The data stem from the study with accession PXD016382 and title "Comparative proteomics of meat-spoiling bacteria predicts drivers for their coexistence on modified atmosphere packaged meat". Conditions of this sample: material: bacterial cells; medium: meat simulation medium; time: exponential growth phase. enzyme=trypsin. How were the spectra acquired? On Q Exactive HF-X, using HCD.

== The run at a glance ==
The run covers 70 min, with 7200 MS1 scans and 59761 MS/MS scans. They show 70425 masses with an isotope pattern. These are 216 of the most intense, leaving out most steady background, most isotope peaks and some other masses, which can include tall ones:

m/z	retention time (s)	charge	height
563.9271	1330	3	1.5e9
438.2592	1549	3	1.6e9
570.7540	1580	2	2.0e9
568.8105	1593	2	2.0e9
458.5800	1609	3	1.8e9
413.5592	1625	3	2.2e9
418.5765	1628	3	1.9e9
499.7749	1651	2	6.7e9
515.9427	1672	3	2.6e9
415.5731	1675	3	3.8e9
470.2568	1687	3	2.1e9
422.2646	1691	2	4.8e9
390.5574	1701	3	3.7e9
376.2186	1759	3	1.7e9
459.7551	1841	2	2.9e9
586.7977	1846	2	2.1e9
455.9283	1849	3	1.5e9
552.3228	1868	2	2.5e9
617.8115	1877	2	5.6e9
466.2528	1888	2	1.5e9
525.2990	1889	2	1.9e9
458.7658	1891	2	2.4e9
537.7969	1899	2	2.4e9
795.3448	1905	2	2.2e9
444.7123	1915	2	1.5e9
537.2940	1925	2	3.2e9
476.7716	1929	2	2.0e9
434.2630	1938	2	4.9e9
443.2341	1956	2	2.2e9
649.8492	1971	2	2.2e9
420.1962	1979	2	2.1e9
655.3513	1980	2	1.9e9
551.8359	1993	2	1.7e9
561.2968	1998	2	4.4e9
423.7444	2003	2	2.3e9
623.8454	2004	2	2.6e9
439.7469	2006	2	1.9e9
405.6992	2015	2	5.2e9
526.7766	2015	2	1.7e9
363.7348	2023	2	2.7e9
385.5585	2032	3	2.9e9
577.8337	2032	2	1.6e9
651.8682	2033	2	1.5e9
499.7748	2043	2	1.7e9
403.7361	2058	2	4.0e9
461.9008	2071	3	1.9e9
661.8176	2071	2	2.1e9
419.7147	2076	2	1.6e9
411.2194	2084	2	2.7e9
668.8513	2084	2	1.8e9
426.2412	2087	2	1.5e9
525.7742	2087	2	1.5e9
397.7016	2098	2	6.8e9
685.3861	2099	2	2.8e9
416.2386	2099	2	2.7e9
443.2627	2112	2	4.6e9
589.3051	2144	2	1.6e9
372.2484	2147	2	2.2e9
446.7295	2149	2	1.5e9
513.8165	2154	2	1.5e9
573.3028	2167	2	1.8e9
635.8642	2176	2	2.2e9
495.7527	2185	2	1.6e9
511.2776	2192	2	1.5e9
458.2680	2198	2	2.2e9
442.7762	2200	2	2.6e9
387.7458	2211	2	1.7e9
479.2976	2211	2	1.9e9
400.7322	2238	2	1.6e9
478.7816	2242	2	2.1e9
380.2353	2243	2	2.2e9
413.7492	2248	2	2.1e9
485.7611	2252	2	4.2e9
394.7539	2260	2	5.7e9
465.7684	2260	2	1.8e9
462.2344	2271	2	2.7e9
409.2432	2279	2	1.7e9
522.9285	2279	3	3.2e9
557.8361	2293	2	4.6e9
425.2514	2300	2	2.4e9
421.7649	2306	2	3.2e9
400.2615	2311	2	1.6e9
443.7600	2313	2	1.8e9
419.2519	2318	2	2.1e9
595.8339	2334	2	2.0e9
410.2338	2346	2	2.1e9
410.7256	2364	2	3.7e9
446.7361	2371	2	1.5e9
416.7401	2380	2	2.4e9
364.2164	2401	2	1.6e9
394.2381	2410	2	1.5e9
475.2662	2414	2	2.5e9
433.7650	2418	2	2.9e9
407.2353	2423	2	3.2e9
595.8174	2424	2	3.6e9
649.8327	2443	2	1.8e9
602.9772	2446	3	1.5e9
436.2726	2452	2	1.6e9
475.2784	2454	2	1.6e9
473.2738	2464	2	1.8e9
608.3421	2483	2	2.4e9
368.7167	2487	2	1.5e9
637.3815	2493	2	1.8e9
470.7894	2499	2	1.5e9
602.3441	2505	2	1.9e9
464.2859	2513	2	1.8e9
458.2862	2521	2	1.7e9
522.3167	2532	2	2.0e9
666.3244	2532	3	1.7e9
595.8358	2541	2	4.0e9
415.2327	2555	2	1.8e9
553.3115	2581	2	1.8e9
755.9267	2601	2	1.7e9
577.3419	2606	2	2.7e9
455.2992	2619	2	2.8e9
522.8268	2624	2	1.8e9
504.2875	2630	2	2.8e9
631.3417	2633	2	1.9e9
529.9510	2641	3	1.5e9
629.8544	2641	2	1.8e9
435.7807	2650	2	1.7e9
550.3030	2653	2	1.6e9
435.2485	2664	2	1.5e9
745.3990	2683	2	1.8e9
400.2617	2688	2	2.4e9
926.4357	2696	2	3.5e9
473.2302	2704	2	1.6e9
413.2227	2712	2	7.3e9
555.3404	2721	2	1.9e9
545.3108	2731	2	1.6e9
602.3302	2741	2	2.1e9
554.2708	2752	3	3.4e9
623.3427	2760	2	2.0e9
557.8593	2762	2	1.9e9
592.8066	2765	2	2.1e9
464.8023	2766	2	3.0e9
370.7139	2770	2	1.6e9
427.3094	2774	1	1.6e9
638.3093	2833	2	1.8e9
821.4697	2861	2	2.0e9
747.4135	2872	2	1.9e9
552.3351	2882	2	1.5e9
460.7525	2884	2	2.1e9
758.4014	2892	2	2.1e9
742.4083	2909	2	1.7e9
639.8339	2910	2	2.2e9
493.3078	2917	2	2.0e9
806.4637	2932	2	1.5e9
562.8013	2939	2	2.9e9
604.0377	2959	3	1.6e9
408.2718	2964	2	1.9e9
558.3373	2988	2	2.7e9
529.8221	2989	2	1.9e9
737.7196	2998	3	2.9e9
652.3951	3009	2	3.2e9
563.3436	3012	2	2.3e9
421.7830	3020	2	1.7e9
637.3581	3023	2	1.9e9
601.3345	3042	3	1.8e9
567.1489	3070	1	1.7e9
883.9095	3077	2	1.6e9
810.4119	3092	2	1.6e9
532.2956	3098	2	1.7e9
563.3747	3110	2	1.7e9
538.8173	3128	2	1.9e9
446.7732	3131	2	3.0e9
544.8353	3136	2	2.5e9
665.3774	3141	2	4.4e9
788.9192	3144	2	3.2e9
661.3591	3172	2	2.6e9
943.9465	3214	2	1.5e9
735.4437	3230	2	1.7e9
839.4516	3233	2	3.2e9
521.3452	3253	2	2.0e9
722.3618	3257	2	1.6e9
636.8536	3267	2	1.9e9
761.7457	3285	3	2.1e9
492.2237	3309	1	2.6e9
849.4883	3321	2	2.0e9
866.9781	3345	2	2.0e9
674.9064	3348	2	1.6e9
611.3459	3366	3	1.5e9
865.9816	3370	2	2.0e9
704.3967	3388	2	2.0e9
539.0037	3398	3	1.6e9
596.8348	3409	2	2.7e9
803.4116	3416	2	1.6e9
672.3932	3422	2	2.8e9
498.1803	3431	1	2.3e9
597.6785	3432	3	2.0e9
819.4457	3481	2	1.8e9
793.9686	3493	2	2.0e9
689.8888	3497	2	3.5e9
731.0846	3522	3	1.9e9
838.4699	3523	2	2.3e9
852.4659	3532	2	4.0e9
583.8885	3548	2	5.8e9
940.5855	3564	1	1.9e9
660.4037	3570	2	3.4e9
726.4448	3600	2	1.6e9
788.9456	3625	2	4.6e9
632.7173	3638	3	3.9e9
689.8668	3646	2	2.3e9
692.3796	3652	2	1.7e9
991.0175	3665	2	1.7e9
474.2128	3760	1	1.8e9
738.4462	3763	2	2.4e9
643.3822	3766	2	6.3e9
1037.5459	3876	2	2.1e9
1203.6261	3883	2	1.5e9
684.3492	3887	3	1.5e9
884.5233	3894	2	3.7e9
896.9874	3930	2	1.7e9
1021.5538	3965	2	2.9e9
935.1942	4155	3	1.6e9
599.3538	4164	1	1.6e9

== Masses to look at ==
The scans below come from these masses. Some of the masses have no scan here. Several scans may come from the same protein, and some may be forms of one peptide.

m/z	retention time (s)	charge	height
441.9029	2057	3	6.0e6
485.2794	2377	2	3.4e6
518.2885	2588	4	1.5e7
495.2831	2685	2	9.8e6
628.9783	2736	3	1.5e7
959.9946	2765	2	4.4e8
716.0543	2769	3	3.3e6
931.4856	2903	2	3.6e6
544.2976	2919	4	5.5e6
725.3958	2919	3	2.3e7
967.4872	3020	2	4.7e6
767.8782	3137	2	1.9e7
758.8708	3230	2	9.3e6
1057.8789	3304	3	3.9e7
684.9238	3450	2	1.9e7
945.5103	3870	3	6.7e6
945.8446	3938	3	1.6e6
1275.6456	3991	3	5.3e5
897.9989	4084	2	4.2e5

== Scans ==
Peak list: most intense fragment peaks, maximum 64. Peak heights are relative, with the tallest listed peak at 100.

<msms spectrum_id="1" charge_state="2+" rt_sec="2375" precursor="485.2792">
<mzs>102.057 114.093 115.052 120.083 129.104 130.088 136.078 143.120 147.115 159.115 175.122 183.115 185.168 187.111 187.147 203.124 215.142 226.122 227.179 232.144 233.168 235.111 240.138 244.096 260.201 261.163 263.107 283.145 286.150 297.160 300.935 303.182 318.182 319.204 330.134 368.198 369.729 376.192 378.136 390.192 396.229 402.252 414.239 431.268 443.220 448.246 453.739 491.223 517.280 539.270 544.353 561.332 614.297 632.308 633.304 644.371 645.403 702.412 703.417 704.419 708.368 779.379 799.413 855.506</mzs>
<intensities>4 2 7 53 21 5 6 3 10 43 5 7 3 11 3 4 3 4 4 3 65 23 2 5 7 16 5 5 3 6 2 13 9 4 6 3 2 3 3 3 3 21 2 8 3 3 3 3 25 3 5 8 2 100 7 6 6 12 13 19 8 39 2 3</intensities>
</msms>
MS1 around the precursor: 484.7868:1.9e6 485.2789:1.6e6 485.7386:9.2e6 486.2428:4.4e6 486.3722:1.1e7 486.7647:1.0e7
Annotated peaks: y1 +K at 147.115, y2 +N at 261.163, y3 +G at 318.182, y4 +L at 431.268, y5 +L at 544.353, y8 +EVT[-18.0106] at 855.506, b2 +GG at 115.052, b3 +E at 244.096, y1-H2O at 129.104, y1-NH3 at 130.088, y4-NH3 at 414.239, immonium E at 102.057
Candidates:
- GGEVT[-18.0106]LLGNK, 15%
- GGE[-18.0106]VTLLGNK, 10%
- something unlisted, 75%
Protein: Thiol peroxidase (tpx, A0A291KH58), if the peptide is right

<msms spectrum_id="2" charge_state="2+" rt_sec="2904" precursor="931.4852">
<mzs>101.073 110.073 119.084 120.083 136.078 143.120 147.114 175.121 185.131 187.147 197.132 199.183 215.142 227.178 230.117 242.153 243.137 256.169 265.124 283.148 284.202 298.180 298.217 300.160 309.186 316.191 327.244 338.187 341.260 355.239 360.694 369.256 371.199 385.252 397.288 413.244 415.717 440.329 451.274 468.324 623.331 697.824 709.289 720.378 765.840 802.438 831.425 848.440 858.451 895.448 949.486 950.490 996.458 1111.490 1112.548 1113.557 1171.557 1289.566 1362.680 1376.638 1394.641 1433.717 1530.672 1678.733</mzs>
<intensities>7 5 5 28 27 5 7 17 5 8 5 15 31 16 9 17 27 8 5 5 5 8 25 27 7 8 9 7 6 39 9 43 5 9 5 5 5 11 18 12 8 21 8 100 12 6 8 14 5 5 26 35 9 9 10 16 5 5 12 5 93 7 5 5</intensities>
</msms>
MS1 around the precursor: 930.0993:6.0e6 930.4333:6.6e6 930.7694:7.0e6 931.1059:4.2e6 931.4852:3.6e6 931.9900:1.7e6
Annotated peaks: y1 +R at 175.121, y9 at 996.458, y10 +D at 1111.490, y13 +PSV at 1394.641, y13++ at 697.824, b2 +LI at 227.178, b3 +A at 298.217, b4 +A at 369.256, b5 +V at 468.324, y13-H2O at 1376.638, a2 at 199.183, a4 at 341.260, a5 at 440.329, int. AAV at 242.153, int. IAA at 256.169, int. IAAV at 355.239, immonium Q at 101.073
Candidates:
- LIAAVPSVDTSVCSQESR, 90%
Protein: Thiol peroxidase (tpx, A0A291KH58)

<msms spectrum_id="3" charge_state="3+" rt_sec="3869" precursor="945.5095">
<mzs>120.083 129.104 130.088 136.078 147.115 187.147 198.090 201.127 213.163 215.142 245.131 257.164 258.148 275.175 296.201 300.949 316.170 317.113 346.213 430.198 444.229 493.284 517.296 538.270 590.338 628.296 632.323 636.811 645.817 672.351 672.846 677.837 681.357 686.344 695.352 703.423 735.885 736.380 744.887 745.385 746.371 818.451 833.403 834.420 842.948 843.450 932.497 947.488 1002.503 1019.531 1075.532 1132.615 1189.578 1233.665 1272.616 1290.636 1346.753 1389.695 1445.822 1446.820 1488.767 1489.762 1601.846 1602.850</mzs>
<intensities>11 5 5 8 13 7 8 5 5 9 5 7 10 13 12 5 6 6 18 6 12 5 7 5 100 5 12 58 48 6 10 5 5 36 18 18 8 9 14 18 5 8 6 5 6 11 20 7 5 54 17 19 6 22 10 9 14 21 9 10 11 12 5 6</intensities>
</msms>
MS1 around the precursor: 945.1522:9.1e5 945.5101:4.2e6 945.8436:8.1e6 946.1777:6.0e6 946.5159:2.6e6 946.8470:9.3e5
Annotated peaks: y1 +K at 147.115, y2 +Q at 275.175, y3 +A at 346.213, y4 +F at 493.284, y5 +P at 590.338, y6 +L at 703.423, y7 +D at 818.451, y8 +N at 932.497, y9 +S at 1019.531, y10 +I at 1132.615, y11 +T at 1233.665, y12 +L at 1346.753, y13 +V at 1445.822, b4 at 517.296, b5 +D at 632.323, b7 +GG at 746.371, b8 +S at 833.403, b10 +LE at 1075.532, b10++ at 538.270, b11 +N at 1189.578, b12 +T at 1290.636, b12++ at 645.817, b13 +V at 1389.695, b13++ at 695.352, b14 +V at 1488.767, b14++ at 744.887, b15 +L at 1601.846, y1-H2O at 129.104, y1-NH3 at 130.088, y2-H2O at 257.164, y2-NH3 at 258.148, y9-NH3 at 1002.503, b12-H2O at 1272.616, b12-H2O++ at 636.811, b13-H2O++ at 686.344, b14-H2O++ at 735.885, b14-NH3++ at 736.380, b16-H2O++ at 842.948, int. LT-CO at 187.147, int. SL at 201.127, int. VL at 213.163, int. LT at 215.142, int. PF at 245.131, int. PFA at 316.170, int. SND at 317.113, int. ISND at 430.198, int. PFAQ at 444.229, immonium F at 120.083, b14++ iso1 at 745.385, b16-H2O++ iso1 at 843.450, y13 iso1 at 1446.820, b14 iso1 at 1489.762, b15 iso1 at 1602.850
Candidates:
- RFNVDGGSLENTVVLTISNDLPFAQK, 99%
Protein: Thiol peroxidase (tpx, A0A291KH58)

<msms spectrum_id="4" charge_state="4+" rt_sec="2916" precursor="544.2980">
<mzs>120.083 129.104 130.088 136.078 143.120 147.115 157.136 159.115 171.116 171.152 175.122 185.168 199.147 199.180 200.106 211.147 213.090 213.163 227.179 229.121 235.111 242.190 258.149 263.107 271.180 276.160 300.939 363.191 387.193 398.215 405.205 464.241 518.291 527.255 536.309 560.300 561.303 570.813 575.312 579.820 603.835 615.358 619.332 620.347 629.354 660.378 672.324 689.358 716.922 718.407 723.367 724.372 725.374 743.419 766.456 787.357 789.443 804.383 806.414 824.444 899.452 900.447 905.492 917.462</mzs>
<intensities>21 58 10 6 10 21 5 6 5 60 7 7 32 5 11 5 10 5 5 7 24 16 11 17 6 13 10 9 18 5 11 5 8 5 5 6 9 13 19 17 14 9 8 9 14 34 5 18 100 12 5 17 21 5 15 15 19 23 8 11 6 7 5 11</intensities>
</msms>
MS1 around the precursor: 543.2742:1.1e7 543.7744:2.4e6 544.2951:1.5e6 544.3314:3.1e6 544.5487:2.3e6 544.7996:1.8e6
Annotated peaks: y1 +K at 147.115, y2 +E at 276.160, y3 +E at 405.205, y4 +L at 518.291, y5 +G at 575.312, y6 +N at 689.358, y7 +D at 804.383, b2 +LK at 242.190, b11++ at 579.820, b12++ +V at 629.354, b14++ +LD at 743.419, y1-H2O at 129.104, y1-NH3 at 130.088, y2-H2O at 258.149, y3-H2O at 387.193, y6-NH3 at 672.324, y7-NH3 at 787.357, y8-H2O at 899.452, y8-NH3 at 900.447, b11-H2O++ at 570.813, b12-H2O++ at 620.347, immonium F at 120.083
Candidates:
- LKVGDKAPDFSVLDNGLEEK, 99%
Protein: Thiol peroxidase (tpx, A0A291KH58)

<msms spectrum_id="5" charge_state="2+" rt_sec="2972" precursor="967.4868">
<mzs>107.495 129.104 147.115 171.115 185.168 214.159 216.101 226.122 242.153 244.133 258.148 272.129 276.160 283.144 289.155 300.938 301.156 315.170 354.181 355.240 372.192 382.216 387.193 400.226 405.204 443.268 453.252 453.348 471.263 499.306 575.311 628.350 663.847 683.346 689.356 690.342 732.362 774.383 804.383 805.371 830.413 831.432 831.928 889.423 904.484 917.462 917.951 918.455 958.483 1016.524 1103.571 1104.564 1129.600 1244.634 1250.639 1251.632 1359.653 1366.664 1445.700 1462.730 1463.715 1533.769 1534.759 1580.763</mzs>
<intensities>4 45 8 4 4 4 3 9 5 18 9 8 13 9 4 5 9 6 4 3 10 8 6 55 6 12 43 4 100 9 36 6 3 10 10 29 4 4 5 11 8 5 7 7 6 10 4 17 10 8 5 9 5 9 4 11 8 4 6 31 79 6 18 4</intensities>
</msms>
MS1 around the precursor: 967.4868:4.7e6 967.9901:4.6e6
Against scan 4, this peptide measures about 240.20 Da lighter. The peaks in common include scan 4's y1, y2, y3 and y5.
Annotated peaks: y1 +K at 147.115, y2 +E at 276.160, y3 +E at 405.204, y5 +GL at 575.311, y6 +N[+0.9840] at 690.342, y7 +D at 805.371, y8 +L at 918.455, y10 +SV at 1104.564, y11 +F at 1251.632, y12 +D at 1366.664, y13 +P at 1463.715, y13++ at 732.362, y14 +A at 1534.759, y15++ +K at 831.928, y17++ +GD at 917.951, b3 +VGD at 272.129, b4 +K at 400.226, b5 +A at 471.263, b7 +PD at 683.346, b8 +F at 830.413, b10 +SV at 1016.524, b11 +L at 1129.600, b12 +D at 1244.634, b13 +N[+0.9840] at 1359.653, y2-H2O at 258.148, y3-H2O at 387.193, y13-H2O at 1445.700, b4-H2O at 382.216, b5-H2O at 453.252, a2 at 129.104, a3 at 244.133, a5 at 443.268, prec-H2O++ at 958.483, int. GL at 171.115, int. GDK at 301.156, int. DKA at 315.170, int. GDKA at 372.192
Candidates:
- VGDKAPDFSVLDN[+0.9840]GLEEK, 99%
Protein: Thiol peroxidase (tpx, A0A291KH58)

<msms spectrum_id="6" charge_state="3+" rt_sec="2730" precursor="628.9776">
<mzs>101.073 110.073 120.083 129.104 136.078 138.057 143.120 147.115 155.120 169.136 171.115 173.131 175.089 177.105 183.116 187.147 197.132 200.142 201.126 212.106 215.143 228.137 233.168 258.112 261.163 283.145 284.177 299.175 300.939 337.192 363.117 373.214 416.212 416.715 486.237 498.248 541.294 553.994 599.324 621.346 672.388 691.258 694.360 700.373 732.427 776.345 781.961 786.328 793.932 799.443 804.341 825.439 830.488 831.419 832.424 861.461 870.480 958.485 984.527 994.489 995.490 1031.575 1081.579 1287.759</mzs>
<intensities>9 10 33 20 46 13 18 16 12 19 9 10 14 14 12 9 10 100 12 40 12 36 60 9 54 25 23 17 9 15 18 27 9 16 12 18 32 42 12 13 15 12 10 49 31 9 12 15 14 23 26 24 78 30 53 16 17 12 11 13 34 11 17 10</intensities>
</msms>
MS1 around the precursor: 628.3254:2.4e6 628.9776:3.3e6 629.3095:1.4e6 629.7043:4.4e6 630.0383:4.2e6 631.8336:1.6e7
Annotated peaks: y1 +K at 147.115, y2 +H at 284.177, y4 +SD at 486.237, y5 +L at 599.324, y6 +T at 700.373, y7 +V at 799.443, y8 +A at 870.480, y9 +N at 984.527, y10 +P at 1081.579, y10++ at 541.294, b2 +W[+15.9949]C[+57.0215] at 363.117, b6 at 691.258, b7 +L at 804.341, y1-H2O at 129.104, b7-H2O at 786.328, a1 at 175.089, int. AEG at 258.112, int. PNA at 283.145, immonium H at 110.073
Candidates:
- W[+15.9949]C[+57.0215]AAEGLPNAVTLSDHK, 90%
Protein: Thiol peroxidase (tpx, A0A291KH58)

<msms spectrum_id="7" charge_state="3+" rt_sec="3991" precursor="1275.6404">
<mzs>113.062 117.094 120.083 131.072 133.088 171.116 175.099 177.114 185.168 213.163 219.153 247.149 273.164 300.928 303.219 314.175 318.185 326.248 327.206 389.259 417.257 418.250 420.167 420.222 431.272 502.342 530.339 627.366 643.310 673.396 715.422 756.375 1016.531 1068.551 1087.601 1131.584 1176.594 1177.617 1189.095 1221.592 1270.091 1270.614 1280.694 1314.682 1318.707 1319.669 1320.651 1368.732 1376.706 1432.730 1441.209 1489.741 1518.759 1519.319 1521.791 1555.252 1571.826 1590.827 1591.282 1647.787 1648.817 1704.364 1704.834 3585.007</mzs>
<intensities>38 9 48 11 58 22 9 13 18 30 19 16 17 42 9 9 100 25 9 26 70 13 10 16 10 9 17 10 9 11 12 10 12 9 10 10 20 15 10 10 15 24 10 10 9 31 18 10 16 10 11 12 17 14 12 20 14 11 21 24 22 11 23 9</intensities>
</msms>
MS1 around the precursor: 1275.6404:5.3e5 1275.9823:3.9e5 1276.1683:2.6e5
Annotated peaks: y7 at 673.396, y11 at 1176.594, y22++ at 1270.614, y24++ +IV at 1376.706, y25++ +E at 1441.209, y28++ +AND at 1591.282, y30++ +IN at 1704.834, b2 +AV at 171.116, b3 +F at 318.185, b4 +V at 417.257, b5 +I at 530.339, b7 +NA at 715.422, b29++ at 1647.787, y14-H2O++ at 756.375, b6-NH3 at 627.366, a4 at 389.259, a5 at 502.342, int. AIE at 314.175, int. VIN at 327.206, immonium F at 120.083
Candidates:
- AVFVINANDEIVYVEYLDEVTN[+0.9840]HPNYEAAIEAAK, 75%
- something unlisted, 25%
Protein: Thiol peroxidase (tpx, A0A291KH58), if the peptide is right

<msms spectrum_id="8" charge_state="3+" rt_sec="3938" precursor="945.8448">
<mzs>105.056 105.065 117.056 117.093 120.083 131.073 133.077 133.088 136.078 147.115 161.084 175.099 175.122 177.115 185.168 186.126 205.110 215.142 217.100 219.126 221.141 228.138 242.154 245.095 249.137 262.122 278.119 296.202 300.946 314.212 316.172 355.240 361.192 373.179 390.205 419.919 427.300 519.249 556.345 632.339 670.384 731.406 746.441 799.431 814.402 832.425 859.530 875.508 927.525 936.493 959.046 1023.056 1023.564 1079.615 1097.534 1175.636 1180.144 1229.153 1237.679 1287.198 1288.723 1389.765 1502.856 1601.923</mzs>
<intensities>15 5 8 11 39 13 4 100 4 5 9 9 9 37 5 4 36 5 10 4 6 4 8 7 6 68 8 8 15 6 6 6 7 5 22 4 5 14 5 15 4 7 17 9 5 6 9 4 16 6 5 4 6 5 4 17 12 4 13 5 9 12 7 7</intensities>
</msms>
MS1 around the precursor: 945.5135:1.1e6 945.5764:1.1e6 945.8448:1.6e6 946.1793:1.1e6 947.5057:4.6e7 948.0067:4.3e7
Annotated peaks: y1 +R at 175.122, y6 at 746.441, y7 +L at 859.530, y10 +SND at 1175.636, y11 +I at 1288.723, y12 +T at 1389.765, y13 +L at 1502.856, y14 +V at 1601.923, y19++ at 1079.615, y22++ +GGS at 1180.144, y23++ +D at 1237.679, y24++ +V at 1287.198, b2 +FN at 262.122, b3 +V at 361.192, y23-NH3++ at 1229.153, b2-NH3 at 245.095, int. VLT-H2O at 296.202, int. VLT at 314.212, int. PFA at 316.172, int. VLTI at 427.300, immonium F at 120.083
Candidates:
- FNVDGGSLENTVVLTISNDLPFAQKR isolated at M+1, 99%
Protein: Thiol peroxidase (tpx, A0A291KH58)

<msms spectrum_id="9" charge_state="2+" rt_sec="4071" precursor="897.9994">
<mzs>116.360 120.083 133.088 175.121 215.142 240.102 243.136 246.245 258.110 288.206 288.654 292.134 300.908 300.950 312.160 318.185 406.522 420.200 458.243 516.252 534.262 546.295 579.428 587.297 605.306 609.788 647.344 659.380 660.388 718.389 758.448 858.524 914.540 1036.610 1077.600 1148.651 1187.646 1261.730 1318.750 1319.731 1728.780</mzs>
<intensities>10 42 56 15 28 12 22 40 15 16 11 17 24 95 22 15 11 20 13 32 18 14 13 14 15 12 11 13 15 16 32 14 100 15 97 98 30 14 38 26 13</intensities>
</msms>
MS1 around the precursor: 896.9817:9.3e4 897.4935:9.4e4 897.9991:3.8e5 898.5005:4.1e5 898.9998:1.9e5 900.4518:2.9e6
Annotated peaks: y1 +R at 175.121, y2 +L at 288.206, y4 +EE at 546.295, y5 +I at 659.380, y6 +V at 758.448, y8 +GV at 914.540, y9 +Y at 1077.600, y10 +A at 1148.651, y11 +L at 1261.730, y12 +G at 1318.750, b2 +EL at 243.136, b5 +SFG at 534.262, b6 +L at 647.344, b7 +A at 718.389, b3-H2O at 312.160, b5-H2O at 516.252, a2 at 215.142, int. SFG at 292.134, int. FGL at 318.185, immonium F at 120.083
Candidates:
- ELSFGLAYGVVIEELR, 99%
Protein: Thiol peroxidase (tpx, A0A291KH58)

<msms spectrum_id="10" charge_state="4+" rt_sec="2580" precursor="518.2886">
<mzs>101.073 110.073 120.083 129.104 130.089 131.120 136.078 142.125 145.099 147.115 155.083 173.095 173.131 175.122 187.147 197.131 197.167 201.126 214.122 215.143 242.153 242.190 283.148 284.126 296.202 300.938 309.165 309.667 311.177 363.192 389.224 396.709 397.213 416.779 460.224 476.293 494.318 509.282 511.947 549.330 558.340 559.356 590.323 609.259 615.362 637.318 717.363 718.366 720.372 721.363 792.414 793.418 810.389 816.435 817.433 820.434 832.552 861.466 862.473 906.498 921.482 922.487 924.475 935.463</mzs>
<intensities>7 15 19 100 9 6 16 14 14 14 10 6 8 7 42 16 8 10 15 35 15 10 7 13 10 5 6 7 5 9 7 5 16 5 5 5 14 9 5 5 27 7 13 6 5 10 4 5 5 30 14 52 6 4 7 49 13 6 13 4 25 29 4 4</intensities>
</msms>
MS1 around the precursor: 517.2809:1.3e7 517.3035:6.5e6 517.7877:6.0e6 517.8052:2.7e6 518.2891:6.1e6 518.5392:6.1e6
Annotated peaks: y1 +K at 147.115, y4 +PLH at 494.318, y7 +PLK at 832.552, y7++ at 416.779, y10++ +PGE at 558.340, y11++ +N at 615.362, b2 +IQ at 242.153, b3 +F at 389.224, y1-H2O at 129.104, y1-NH3 at 130.089, y10-H2O++ at 549.330, immonium Q at 101.073, immonium H at 110.073, immonium F at 120.083, immonium Y at 136.078
Candidates:
- IQFYTSTNPGEPLKPLHK, 90%
Protein: DNA repair protein RecN (recN, A0A1D2LNW0)

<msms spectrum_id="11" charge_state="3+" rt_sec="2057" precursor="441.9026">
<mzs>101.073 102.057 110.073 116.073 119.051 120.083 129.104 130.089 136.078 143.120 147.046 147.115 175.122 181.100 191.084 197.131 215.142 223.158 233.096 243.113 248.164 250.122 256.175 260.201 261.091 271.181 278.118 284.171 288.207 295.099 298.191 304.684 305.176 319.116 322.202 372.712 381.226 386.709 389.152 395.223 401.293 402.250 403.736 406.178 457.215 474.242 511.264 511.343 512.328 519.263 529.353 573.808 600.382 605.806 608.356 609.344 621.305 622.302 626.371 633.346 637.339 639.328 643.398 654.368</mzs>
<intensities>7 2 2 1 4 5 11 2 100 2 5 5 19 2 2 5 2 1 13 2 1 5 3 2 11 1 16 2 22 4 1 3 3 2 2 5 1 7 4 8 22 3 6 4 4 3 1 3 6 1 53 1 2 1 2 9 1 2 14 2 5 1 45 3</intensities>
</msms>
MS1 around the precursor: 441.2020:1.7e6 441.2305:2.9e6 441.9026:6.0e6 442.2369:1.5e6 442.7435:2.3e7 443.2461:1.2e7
Annotated peaks: y1 +R at 175.122, y2 +L at 288.207, y3 +L at 401.293, y4 +Q at 529.353, b2 +MT at 233.096, y2-NH3 at 271.181, y4-H2O at 511.343, y4-NH3 at 512.328, immonium Q at 101.073, immonium E at 102.057, immonium F at 120.083
Candidates:
- MTFNTEAQLLR, 95%
Protein: Uncharacterized protein (MX635_11130, A0AAW8RCW0, Carnobacterium divergens)

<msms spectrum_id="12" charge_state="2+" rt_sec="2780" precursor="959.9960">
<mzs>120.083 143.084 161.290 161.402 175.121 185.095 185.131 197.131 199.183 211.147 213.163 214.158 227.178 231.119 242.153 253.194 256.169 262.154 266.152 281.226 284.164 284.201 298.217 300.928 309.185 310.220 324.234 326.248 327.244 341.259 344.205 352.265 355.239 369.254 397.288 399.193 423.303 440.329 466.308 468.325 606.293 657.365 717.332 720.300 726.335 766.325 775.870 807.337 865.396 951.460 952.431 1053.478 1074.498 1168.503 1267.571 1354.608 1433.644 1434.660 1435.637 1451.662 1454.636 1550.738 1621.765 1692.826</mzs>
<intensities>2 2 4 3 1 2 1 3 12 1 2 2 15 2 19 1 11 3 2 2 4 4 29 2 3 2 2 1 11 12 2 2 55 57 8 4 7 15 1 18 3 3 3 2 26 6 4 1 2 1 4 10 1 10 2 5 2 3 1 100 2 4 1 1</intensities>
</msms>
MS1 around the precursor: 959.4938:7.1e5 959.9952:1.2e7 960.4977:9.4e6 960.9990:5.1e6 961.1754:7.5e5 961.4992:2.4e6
Relative to scan 2, the neutral mass is about 57.02 Da heavier. Shared peaks include that scan's b2, b3, b4, b5 and y1. Moved by the same mass, divided by the ion's charge: that scan's y9 to 1053.478, y10 to 1168.503, y13 to 1451.662, y13++ to 726.335.
Annotated peaks: y1 +R at 175.121, y2 +S at 262.154, y5 +SQE at 606.293, y6 +C[+57.0215] at 766.325, y7 +V at 865.396, y8 +S at 952.431, y9 +T at 1053.478, y10 +D at 1168.503, y11 +V at 1267.571, y12 +S at 1354.608, y13 +P at 1451.662, y13++ at 726.335, y14 +V at 1550.738, y14++ at 775.870, y15 +A at 1621.765, b2 +LI at 227.178, b3 +A at 298.217, b4 +A at 369.254, b5 +V at 468.325, y13-H2O at 1433.644, y13-H2O++ at 717.332, a2 at 199.183, a4 at 341.259, a5 at 440.329, int. AA at 143.084, int. PS at 185.095, int. IA at 185.131, int. VP at 197.131, int. AAV at 242.153, int. IAA at 256.169, int. VPS-H2O at 266.152, int. VPS at 284.164, int. IAAV at 355.239, int. PSVD at 399.193, y13-H2O iso1 at 1434.660
Candidates:
- LIAAVPSVDTSVC[+57.0215]SQESR, 99%
Protein: Thiol peroxidase (tpx, A0A291KH58)

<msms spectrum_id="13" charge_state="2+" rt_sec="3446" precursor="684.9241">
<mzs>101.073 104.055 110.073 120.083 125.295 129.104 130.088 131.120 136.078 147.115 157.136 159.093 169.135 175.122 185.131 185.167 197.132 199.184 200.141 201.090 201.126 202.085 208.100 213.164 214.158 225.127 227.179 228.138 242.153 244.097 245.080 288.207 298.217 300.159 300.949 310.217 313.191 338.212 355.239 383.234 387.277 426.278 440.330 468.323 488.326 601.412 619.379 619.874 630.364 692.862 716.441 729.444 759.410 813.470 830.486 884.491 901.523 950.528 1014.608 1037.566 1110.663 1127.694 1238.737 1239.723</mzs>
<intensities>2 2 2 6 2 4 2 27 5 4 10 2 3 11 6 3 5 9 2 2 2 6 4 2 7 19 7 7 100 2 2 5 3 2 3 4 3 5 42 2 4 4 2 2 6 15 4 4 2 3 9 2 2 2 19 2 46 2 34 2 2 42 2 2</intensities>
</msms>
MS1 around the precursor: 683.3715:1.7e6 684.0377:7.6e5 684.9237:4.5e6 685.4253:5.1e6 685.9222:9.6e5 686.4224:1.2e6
Annotated peaks: y1 +R at 175.122, y2 +I at 288.207, y3 +V at 387.277, y4 +T at 488.326, y5 +L at 601.412, y6 +D at 716.441, y7 +N at 830.486, y8 +A at 901.523, y9 +L at 1014.608, y10 +L at 1127.694, b2 +LQ at 242.153, b3 +L at 355.239, b4 +L at 468.323, y8-NH3 at 884.491, y10-NH3 at 1110.663, y11-NH3 at 1238.737, y11-H2O++ at 619.379, y11-NH3++ at 619.874, b2-NH3 at 225.127, b3-NH3 at 338.212, a2 at 214.158, a4 at 440.330, int. LA-CO at 157.136, int. LA at 185.131, int. VI-CO at 185.167, int. LL-CO at 199.184, int. TV at 201.126, int. VI at 213.164, int. LL at 227.179, int. LLA at 298.217, int. QLLA at 426.278, immonium Q at 101.073
Candidates:
- LQLLANDLTVIR, 99%
Protein: DNA repair protein RecN (recN, A0A1D2LNW0)

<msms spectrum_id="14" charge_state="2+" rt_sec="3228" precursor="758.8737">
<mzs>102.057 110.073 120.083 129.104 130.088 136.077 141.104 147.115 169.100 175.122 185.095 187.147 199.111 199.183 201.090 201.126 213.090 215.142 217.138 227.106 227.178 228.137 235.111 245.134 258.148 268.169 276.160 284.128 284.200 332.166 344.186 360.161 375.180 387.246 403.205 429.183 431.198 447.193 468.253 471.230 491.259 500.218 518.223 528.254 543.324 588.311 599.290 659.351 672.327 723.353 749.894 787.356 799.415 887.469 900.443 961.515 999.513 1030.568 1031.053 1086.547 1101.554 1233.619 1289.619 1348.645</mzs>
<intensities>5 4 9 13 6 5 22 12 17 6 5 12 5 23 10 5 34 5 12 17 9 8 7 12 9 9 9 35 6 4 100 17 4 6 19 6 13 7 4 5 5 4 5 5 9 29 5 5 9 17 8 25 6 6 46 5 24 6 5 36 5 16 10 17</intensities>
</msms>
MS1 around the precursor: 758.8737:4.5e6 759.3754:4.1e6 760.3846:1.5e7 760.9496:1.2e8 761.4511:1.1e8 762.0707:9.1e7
Annotated peaks: y1 +K at 147.115, y2 +E at 276.160, y6 at 672.327, y7 +D at 787.356, y8 +L at 900.443, y9 +V at 999.513, y10 +S at 1086.547, y11 +F at 1233.619, y12 +D at 1348.645, y13++ +P at 723.353, b2 +AP at 169.100, b3 +D at 284.128, b4 +F at 431.198, y1-H2O at 129.104, y1-NH3 at 130.088, y2-H2O at 258.148, y9-H2O++ at 491.259, b5-H2O at 500.218, b6-H2O at 599.290, a2 at 141.104, a4 at 403.205, int. PD-CO at 185.095, int. PD at 213.090, int. FS at 235.111, int. PDF at 360.161, int. PDFS at 447.193, int. PDFSVL at 659.351, immonium E at 102.057, immonium F at 120.083
Candidates:
- APDFSVLDN[-17.0265]GLEEK, 70%
- something unlisted, 30%
Protein: Thiol peroxidase (tpx, A0A291KH58), if the peptide is right

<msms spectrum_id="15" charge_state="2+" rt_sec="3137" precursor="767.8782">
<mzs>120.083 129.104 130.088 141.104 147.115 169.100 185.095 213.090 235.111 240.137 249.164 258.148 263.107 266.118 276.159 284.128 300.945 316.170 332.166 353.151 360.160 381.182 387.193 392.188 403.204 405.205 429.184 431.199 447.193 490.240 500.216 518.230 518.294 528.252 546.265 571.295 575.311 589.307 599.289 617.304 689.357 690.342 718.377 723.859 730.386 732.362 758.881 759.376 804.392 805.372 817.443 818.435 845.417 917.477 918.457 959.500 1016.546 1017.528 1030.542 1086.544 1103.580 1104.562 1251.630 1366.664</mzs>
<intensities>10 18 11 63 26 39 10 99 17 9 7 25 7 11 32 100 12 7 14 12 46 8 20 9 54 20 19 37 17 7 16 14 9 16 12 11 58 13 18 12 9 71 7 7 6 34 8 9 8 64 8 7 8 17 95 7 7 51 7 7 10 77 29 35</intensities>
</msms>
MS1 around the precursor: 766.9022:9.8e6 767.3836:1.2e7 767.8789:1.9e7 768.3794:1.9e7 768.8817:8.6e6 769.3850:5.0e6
Relative to scan 5, the neutral mass is about 399.22 Da lighter. Recurring here: scan 5's y5, y6, y7, y8, y10, y11, y12 and y13++. Moved by the same mass: that scan's b7 to 284.128 (b3 here), b8 to 431.199 (b4 here), b10 to 617.304 (b6 here), b11 to 730.386 (b7 here), b12 to 845.417 (b8 here).
Annotated peaks: y1 +K at 147.115, y2 +E at 276.159, y3 +E at 405.205, y4 +L at 518.294, y5 +G at 575.311, y6 +N[+0.9840] at 690.342, y7 +D at 805.372, y8 +L at 918.457, y9 +V at 1017.528, y10 +S at 1104.562, y11 +F at 1251.630, y12 +D at 1366.664, y13++ +P at 732.362, b2 +AP at 169.100, b3 +D at 284.128, b4 +F at 431.199, b5 +S at 518.230, b6 +V at 617.304, b7 +L at 730.386, b8 +D at 845.417, y1-H2O at 129.104, y1-NH3 at 130.088, y2-H2O at 258.148, y3-H2O at 387.193, y10-H2O at 1086.544, b3-H2O at 266.118, b5-H2O at 500.216, b6-H2O at 599.289, a2 at 141.104, a4 at 403.204, a5 at 490.240, a6 at 589.307, prec-H2O++ at 758.881, int. PD-CO at 185.095, int. PD at 213.090, int. FS at 235.111, int. DF at 263.107, int. PDF at 360.160, int. PDFS at 447.193, int. PDFSV at 546.265, immonium F at 120.083, prec-H2O++ iso1 at 759.376
Candidates:
- APDFSVLDN[+0.9840]GLEEK, 99%
Protein: Thiol peroxidase (tpx, A0A291KH58)

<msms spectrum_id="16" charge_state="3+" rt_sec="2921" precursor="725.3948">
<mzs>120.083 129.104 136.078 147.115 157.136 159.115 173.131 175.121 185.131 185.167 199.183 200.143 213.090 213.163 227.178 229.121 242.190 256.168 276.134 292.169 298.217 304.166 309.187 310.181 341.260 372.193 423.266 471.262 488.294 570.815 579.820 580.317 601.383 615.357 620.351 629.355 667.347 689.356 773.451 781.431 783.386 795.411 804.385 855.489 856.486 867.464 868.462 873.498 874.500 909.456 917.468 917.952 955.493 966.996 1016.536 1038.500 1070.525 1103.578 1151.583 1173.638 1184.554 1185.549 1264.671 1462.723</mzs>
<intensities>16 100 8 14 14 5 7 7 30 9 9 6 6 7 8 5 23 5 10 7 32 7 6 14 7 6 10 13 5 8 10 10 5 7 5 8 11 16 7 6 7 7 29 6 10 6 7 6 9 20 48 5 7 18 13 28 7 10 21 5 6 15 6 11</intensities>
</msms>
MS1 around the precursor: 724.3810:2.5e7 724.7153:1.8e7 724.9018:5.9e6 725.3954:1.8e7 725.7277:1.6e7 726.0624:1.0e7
Same neutral mass as scan 4, in a different charge state and at about the same time. Recurring here: that scan's b2, b11++, b12++, y1, y6 and y7.
Annotated peaks: y1 +K at 147.115, y6 at 689.356, y7 +D at 804.385, y8 +L at 917.468, y9 +V at 1016.536, y10 +S at 1103.578, y13 +PDF at 1462.723, y18++ at 966.996, b2 +LK at 242.190, b3 +V at 341.260, b11++ at 579.820, b12++ +V at 629.355, y1-H2O at 129.104, b11-H2O++ at 570.815, b12-H2O++ at 620.351, int. GDKA at 372.193, immonium F at 120.083
Candidates:
- LKVGDKAPDFSVLDNGLEEK, 90%
Protein: Thiol peroxidase (tpx, A0A291KH58)
Likely also present: ALLLENQSYIER, charge 2, m/z 724.90; its peaks: y1 at 175.121, b2 at 185.131, b3 at 298.217, y2 at 304.166, y4 at 580.317, y5 at 667.347, y6 at 795.411, y7 at 909.456, y8 at 1038.500, y9 at 1151.583, y10 at 1264.671

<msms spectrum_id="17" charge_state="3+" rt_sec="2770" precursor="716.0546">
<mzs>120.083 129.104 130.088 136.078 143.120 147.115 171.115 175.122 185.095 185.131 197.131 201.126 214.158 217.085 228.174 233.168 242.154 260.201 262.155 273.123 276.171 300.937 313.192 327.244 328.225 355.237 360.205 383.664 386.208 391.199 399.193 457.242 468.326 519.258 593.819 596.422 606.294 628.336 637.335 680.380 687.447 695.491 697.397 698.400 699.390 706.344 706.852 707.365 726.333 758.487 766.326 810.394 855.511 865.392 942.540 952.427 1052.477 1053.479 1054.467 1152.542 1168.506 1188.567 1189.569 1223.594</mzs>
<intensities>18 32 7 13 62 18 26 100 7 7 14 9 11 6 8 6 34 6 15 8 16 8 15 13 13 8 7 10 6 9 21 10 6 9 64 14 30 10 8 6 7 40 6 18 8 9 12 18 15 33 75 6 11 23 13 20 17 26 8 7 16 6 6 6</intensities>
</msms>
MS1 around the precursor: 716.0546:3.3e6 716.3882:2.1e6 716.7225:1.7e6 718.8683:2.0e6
Against scan 12, this peptide measures about 227.16 Da heavier. Recurring here: that scan's y2, y5, y6, y7, y8, y9, y10 and y13++. Shifted by that mass: scan 12's b4 to 596.422 (b6 here), b5 to 695.491 (b7 here).
Annotated peaks: y1 +R at 175.122, y2 +S at 262.155, y3 +E at 391.199, y4 +Q at 519.258, y5 +S at 606.294, y6 +C[+57.0215] at 766.326, y6++ at 383.664, y7 +V at 865.392, y8 +S at 952.427, y9 +T at 1053.479, y10 +D at 1168.506, y13++ +PSV at 726.333, b2 +VK at 228.174, b6 at 596.422, b7 +V at 695.491, int. AAV at 242.154, int. IAAV at 355.237, int. PSVD at 399.193
Candidates:
- VKLIAAVPSVDTSVC[+57.0215]SQESR, 99%
Protein: Thiol peroxidase (tpx, A0A291KH58)

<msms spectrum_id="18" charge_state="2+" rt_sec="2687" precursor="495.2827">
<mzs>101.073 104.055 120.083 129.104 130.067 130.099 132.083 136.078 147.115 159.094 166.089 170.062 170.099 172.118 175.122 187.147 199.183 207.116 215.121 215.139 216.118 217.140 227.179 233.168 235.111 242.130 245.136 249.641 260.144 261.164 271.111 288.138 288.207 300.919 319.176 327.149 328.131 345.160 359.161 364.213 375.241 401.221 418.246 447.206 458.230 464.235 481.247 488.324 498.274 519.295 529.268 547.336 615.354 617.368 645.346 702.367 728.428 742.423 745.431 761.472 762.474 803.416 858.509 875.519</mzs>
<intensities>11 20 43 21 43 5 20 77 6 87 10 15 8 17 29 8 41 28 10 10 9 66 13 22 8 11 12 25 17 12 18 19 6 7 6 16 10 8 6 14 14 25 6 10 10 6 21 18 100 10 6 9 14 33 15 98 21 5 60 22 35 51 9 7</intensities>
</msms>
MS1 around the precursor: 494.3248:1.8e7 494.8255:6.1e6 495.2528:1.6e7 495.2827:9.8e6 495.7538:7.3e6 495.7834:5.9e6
Annotated peaks: y1 +R at 175.122, y2 +I at 288.207, y3 +S at 375.241, y4 +L at 488.324, y5 +E at 617.368, y6 +Q at 745.431, y7 +L at 858.509, b2 +ML at 245.136, b6 at 702.367, y6-H2O++ at 364.213, a2 at 217.140, immonium Q at 101.073, immonium M at 104.055
Candidates:
- MLQELSIR, 99%
Protein: DNA repair protein RecN (recN, A0A1D2LNW0)
Likely also present: WTGFPPER, charge 2, m/z 495.25; its peaks: b2 at 288.138, b3 at 345.160, y3 at 401.221, y4 at 498.274, y5 at 645.346, y7 at 803.416

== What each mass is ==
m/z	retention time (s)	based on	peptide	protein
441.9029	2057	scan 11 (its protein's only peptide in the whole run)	MTFNTEAQLLR	Uncharacterized protein (A0AAW8RCW0) (rests on one peptide)
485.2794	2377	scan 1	GGEVT[-18.0106]LLGNK (only a guess)	tpx, if the peptide is right
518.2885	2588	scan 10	IQFYTSTNPGEPLKPLHK	recN
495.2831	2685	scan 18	MLQELSIR	recN
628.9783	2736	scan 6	W[+15.9949]C[+57.0215]AAEGLPNAVTLSDHK	tpx
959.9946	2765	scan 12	LIAAVPSVDTSVC[+57.0215]SQESR	tpx
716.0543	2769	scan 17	VKLIAAVPSVDTSVC[+57.0215]SQESR	tpx
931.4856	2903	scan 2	LIAAVPSVDTSVCSQESR	tpx
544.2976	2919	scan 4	LKVGDKAPDFSVLDNGLEEK	tpx
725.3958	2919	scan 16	LKVGDKAPDFSVLDNGLEEK	tpx
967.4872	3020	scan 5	VGDKAPDFSVLDN[+0.9840]GLEEK	tpx
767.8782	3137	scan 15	APDFSVLDN[+0.9840]GLEEK	tpx
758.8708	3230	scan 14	APDFSVLDN[-17.0265]GLEEK (uncertain)	tpx, if the peptide is right
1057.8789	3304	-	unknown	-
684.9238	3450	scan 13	LQLLANDLTVIR	recN
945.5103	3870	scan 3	RFNVDGGSLENTVVLTISNDLPFAQK	tpx
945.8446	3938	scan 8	FNVDGGSLENTVVLTISNDLPFAQKR isolated at M+1	tpx
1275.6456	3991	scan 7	AVFVINANDEIVYVEYLDEVTN[+0.9840]HPNYEAAIEAAK (uncertain)	tpx, if the peptide is right
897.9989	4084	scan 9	ELSFGLAYGVVIEELR	tpx

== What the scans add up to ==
- Scans 2, 3, 4, 5, 6, 8, 9, 12, 15, 16 and 17: 9 peptides of Thiol peroxidase (tpx, A0A291KH58). These scans cover residues 19-38 and 47-126 of its 166 residues. Scans 1, 7 and 14 may belong here too.
- Scans 10, 13 and 18: 3 peptides of DNA repair protein RecN (recN, A0A1D2LNW0). These scans cover residues 1-8, 358-369 and 411-428 of its 560 residues.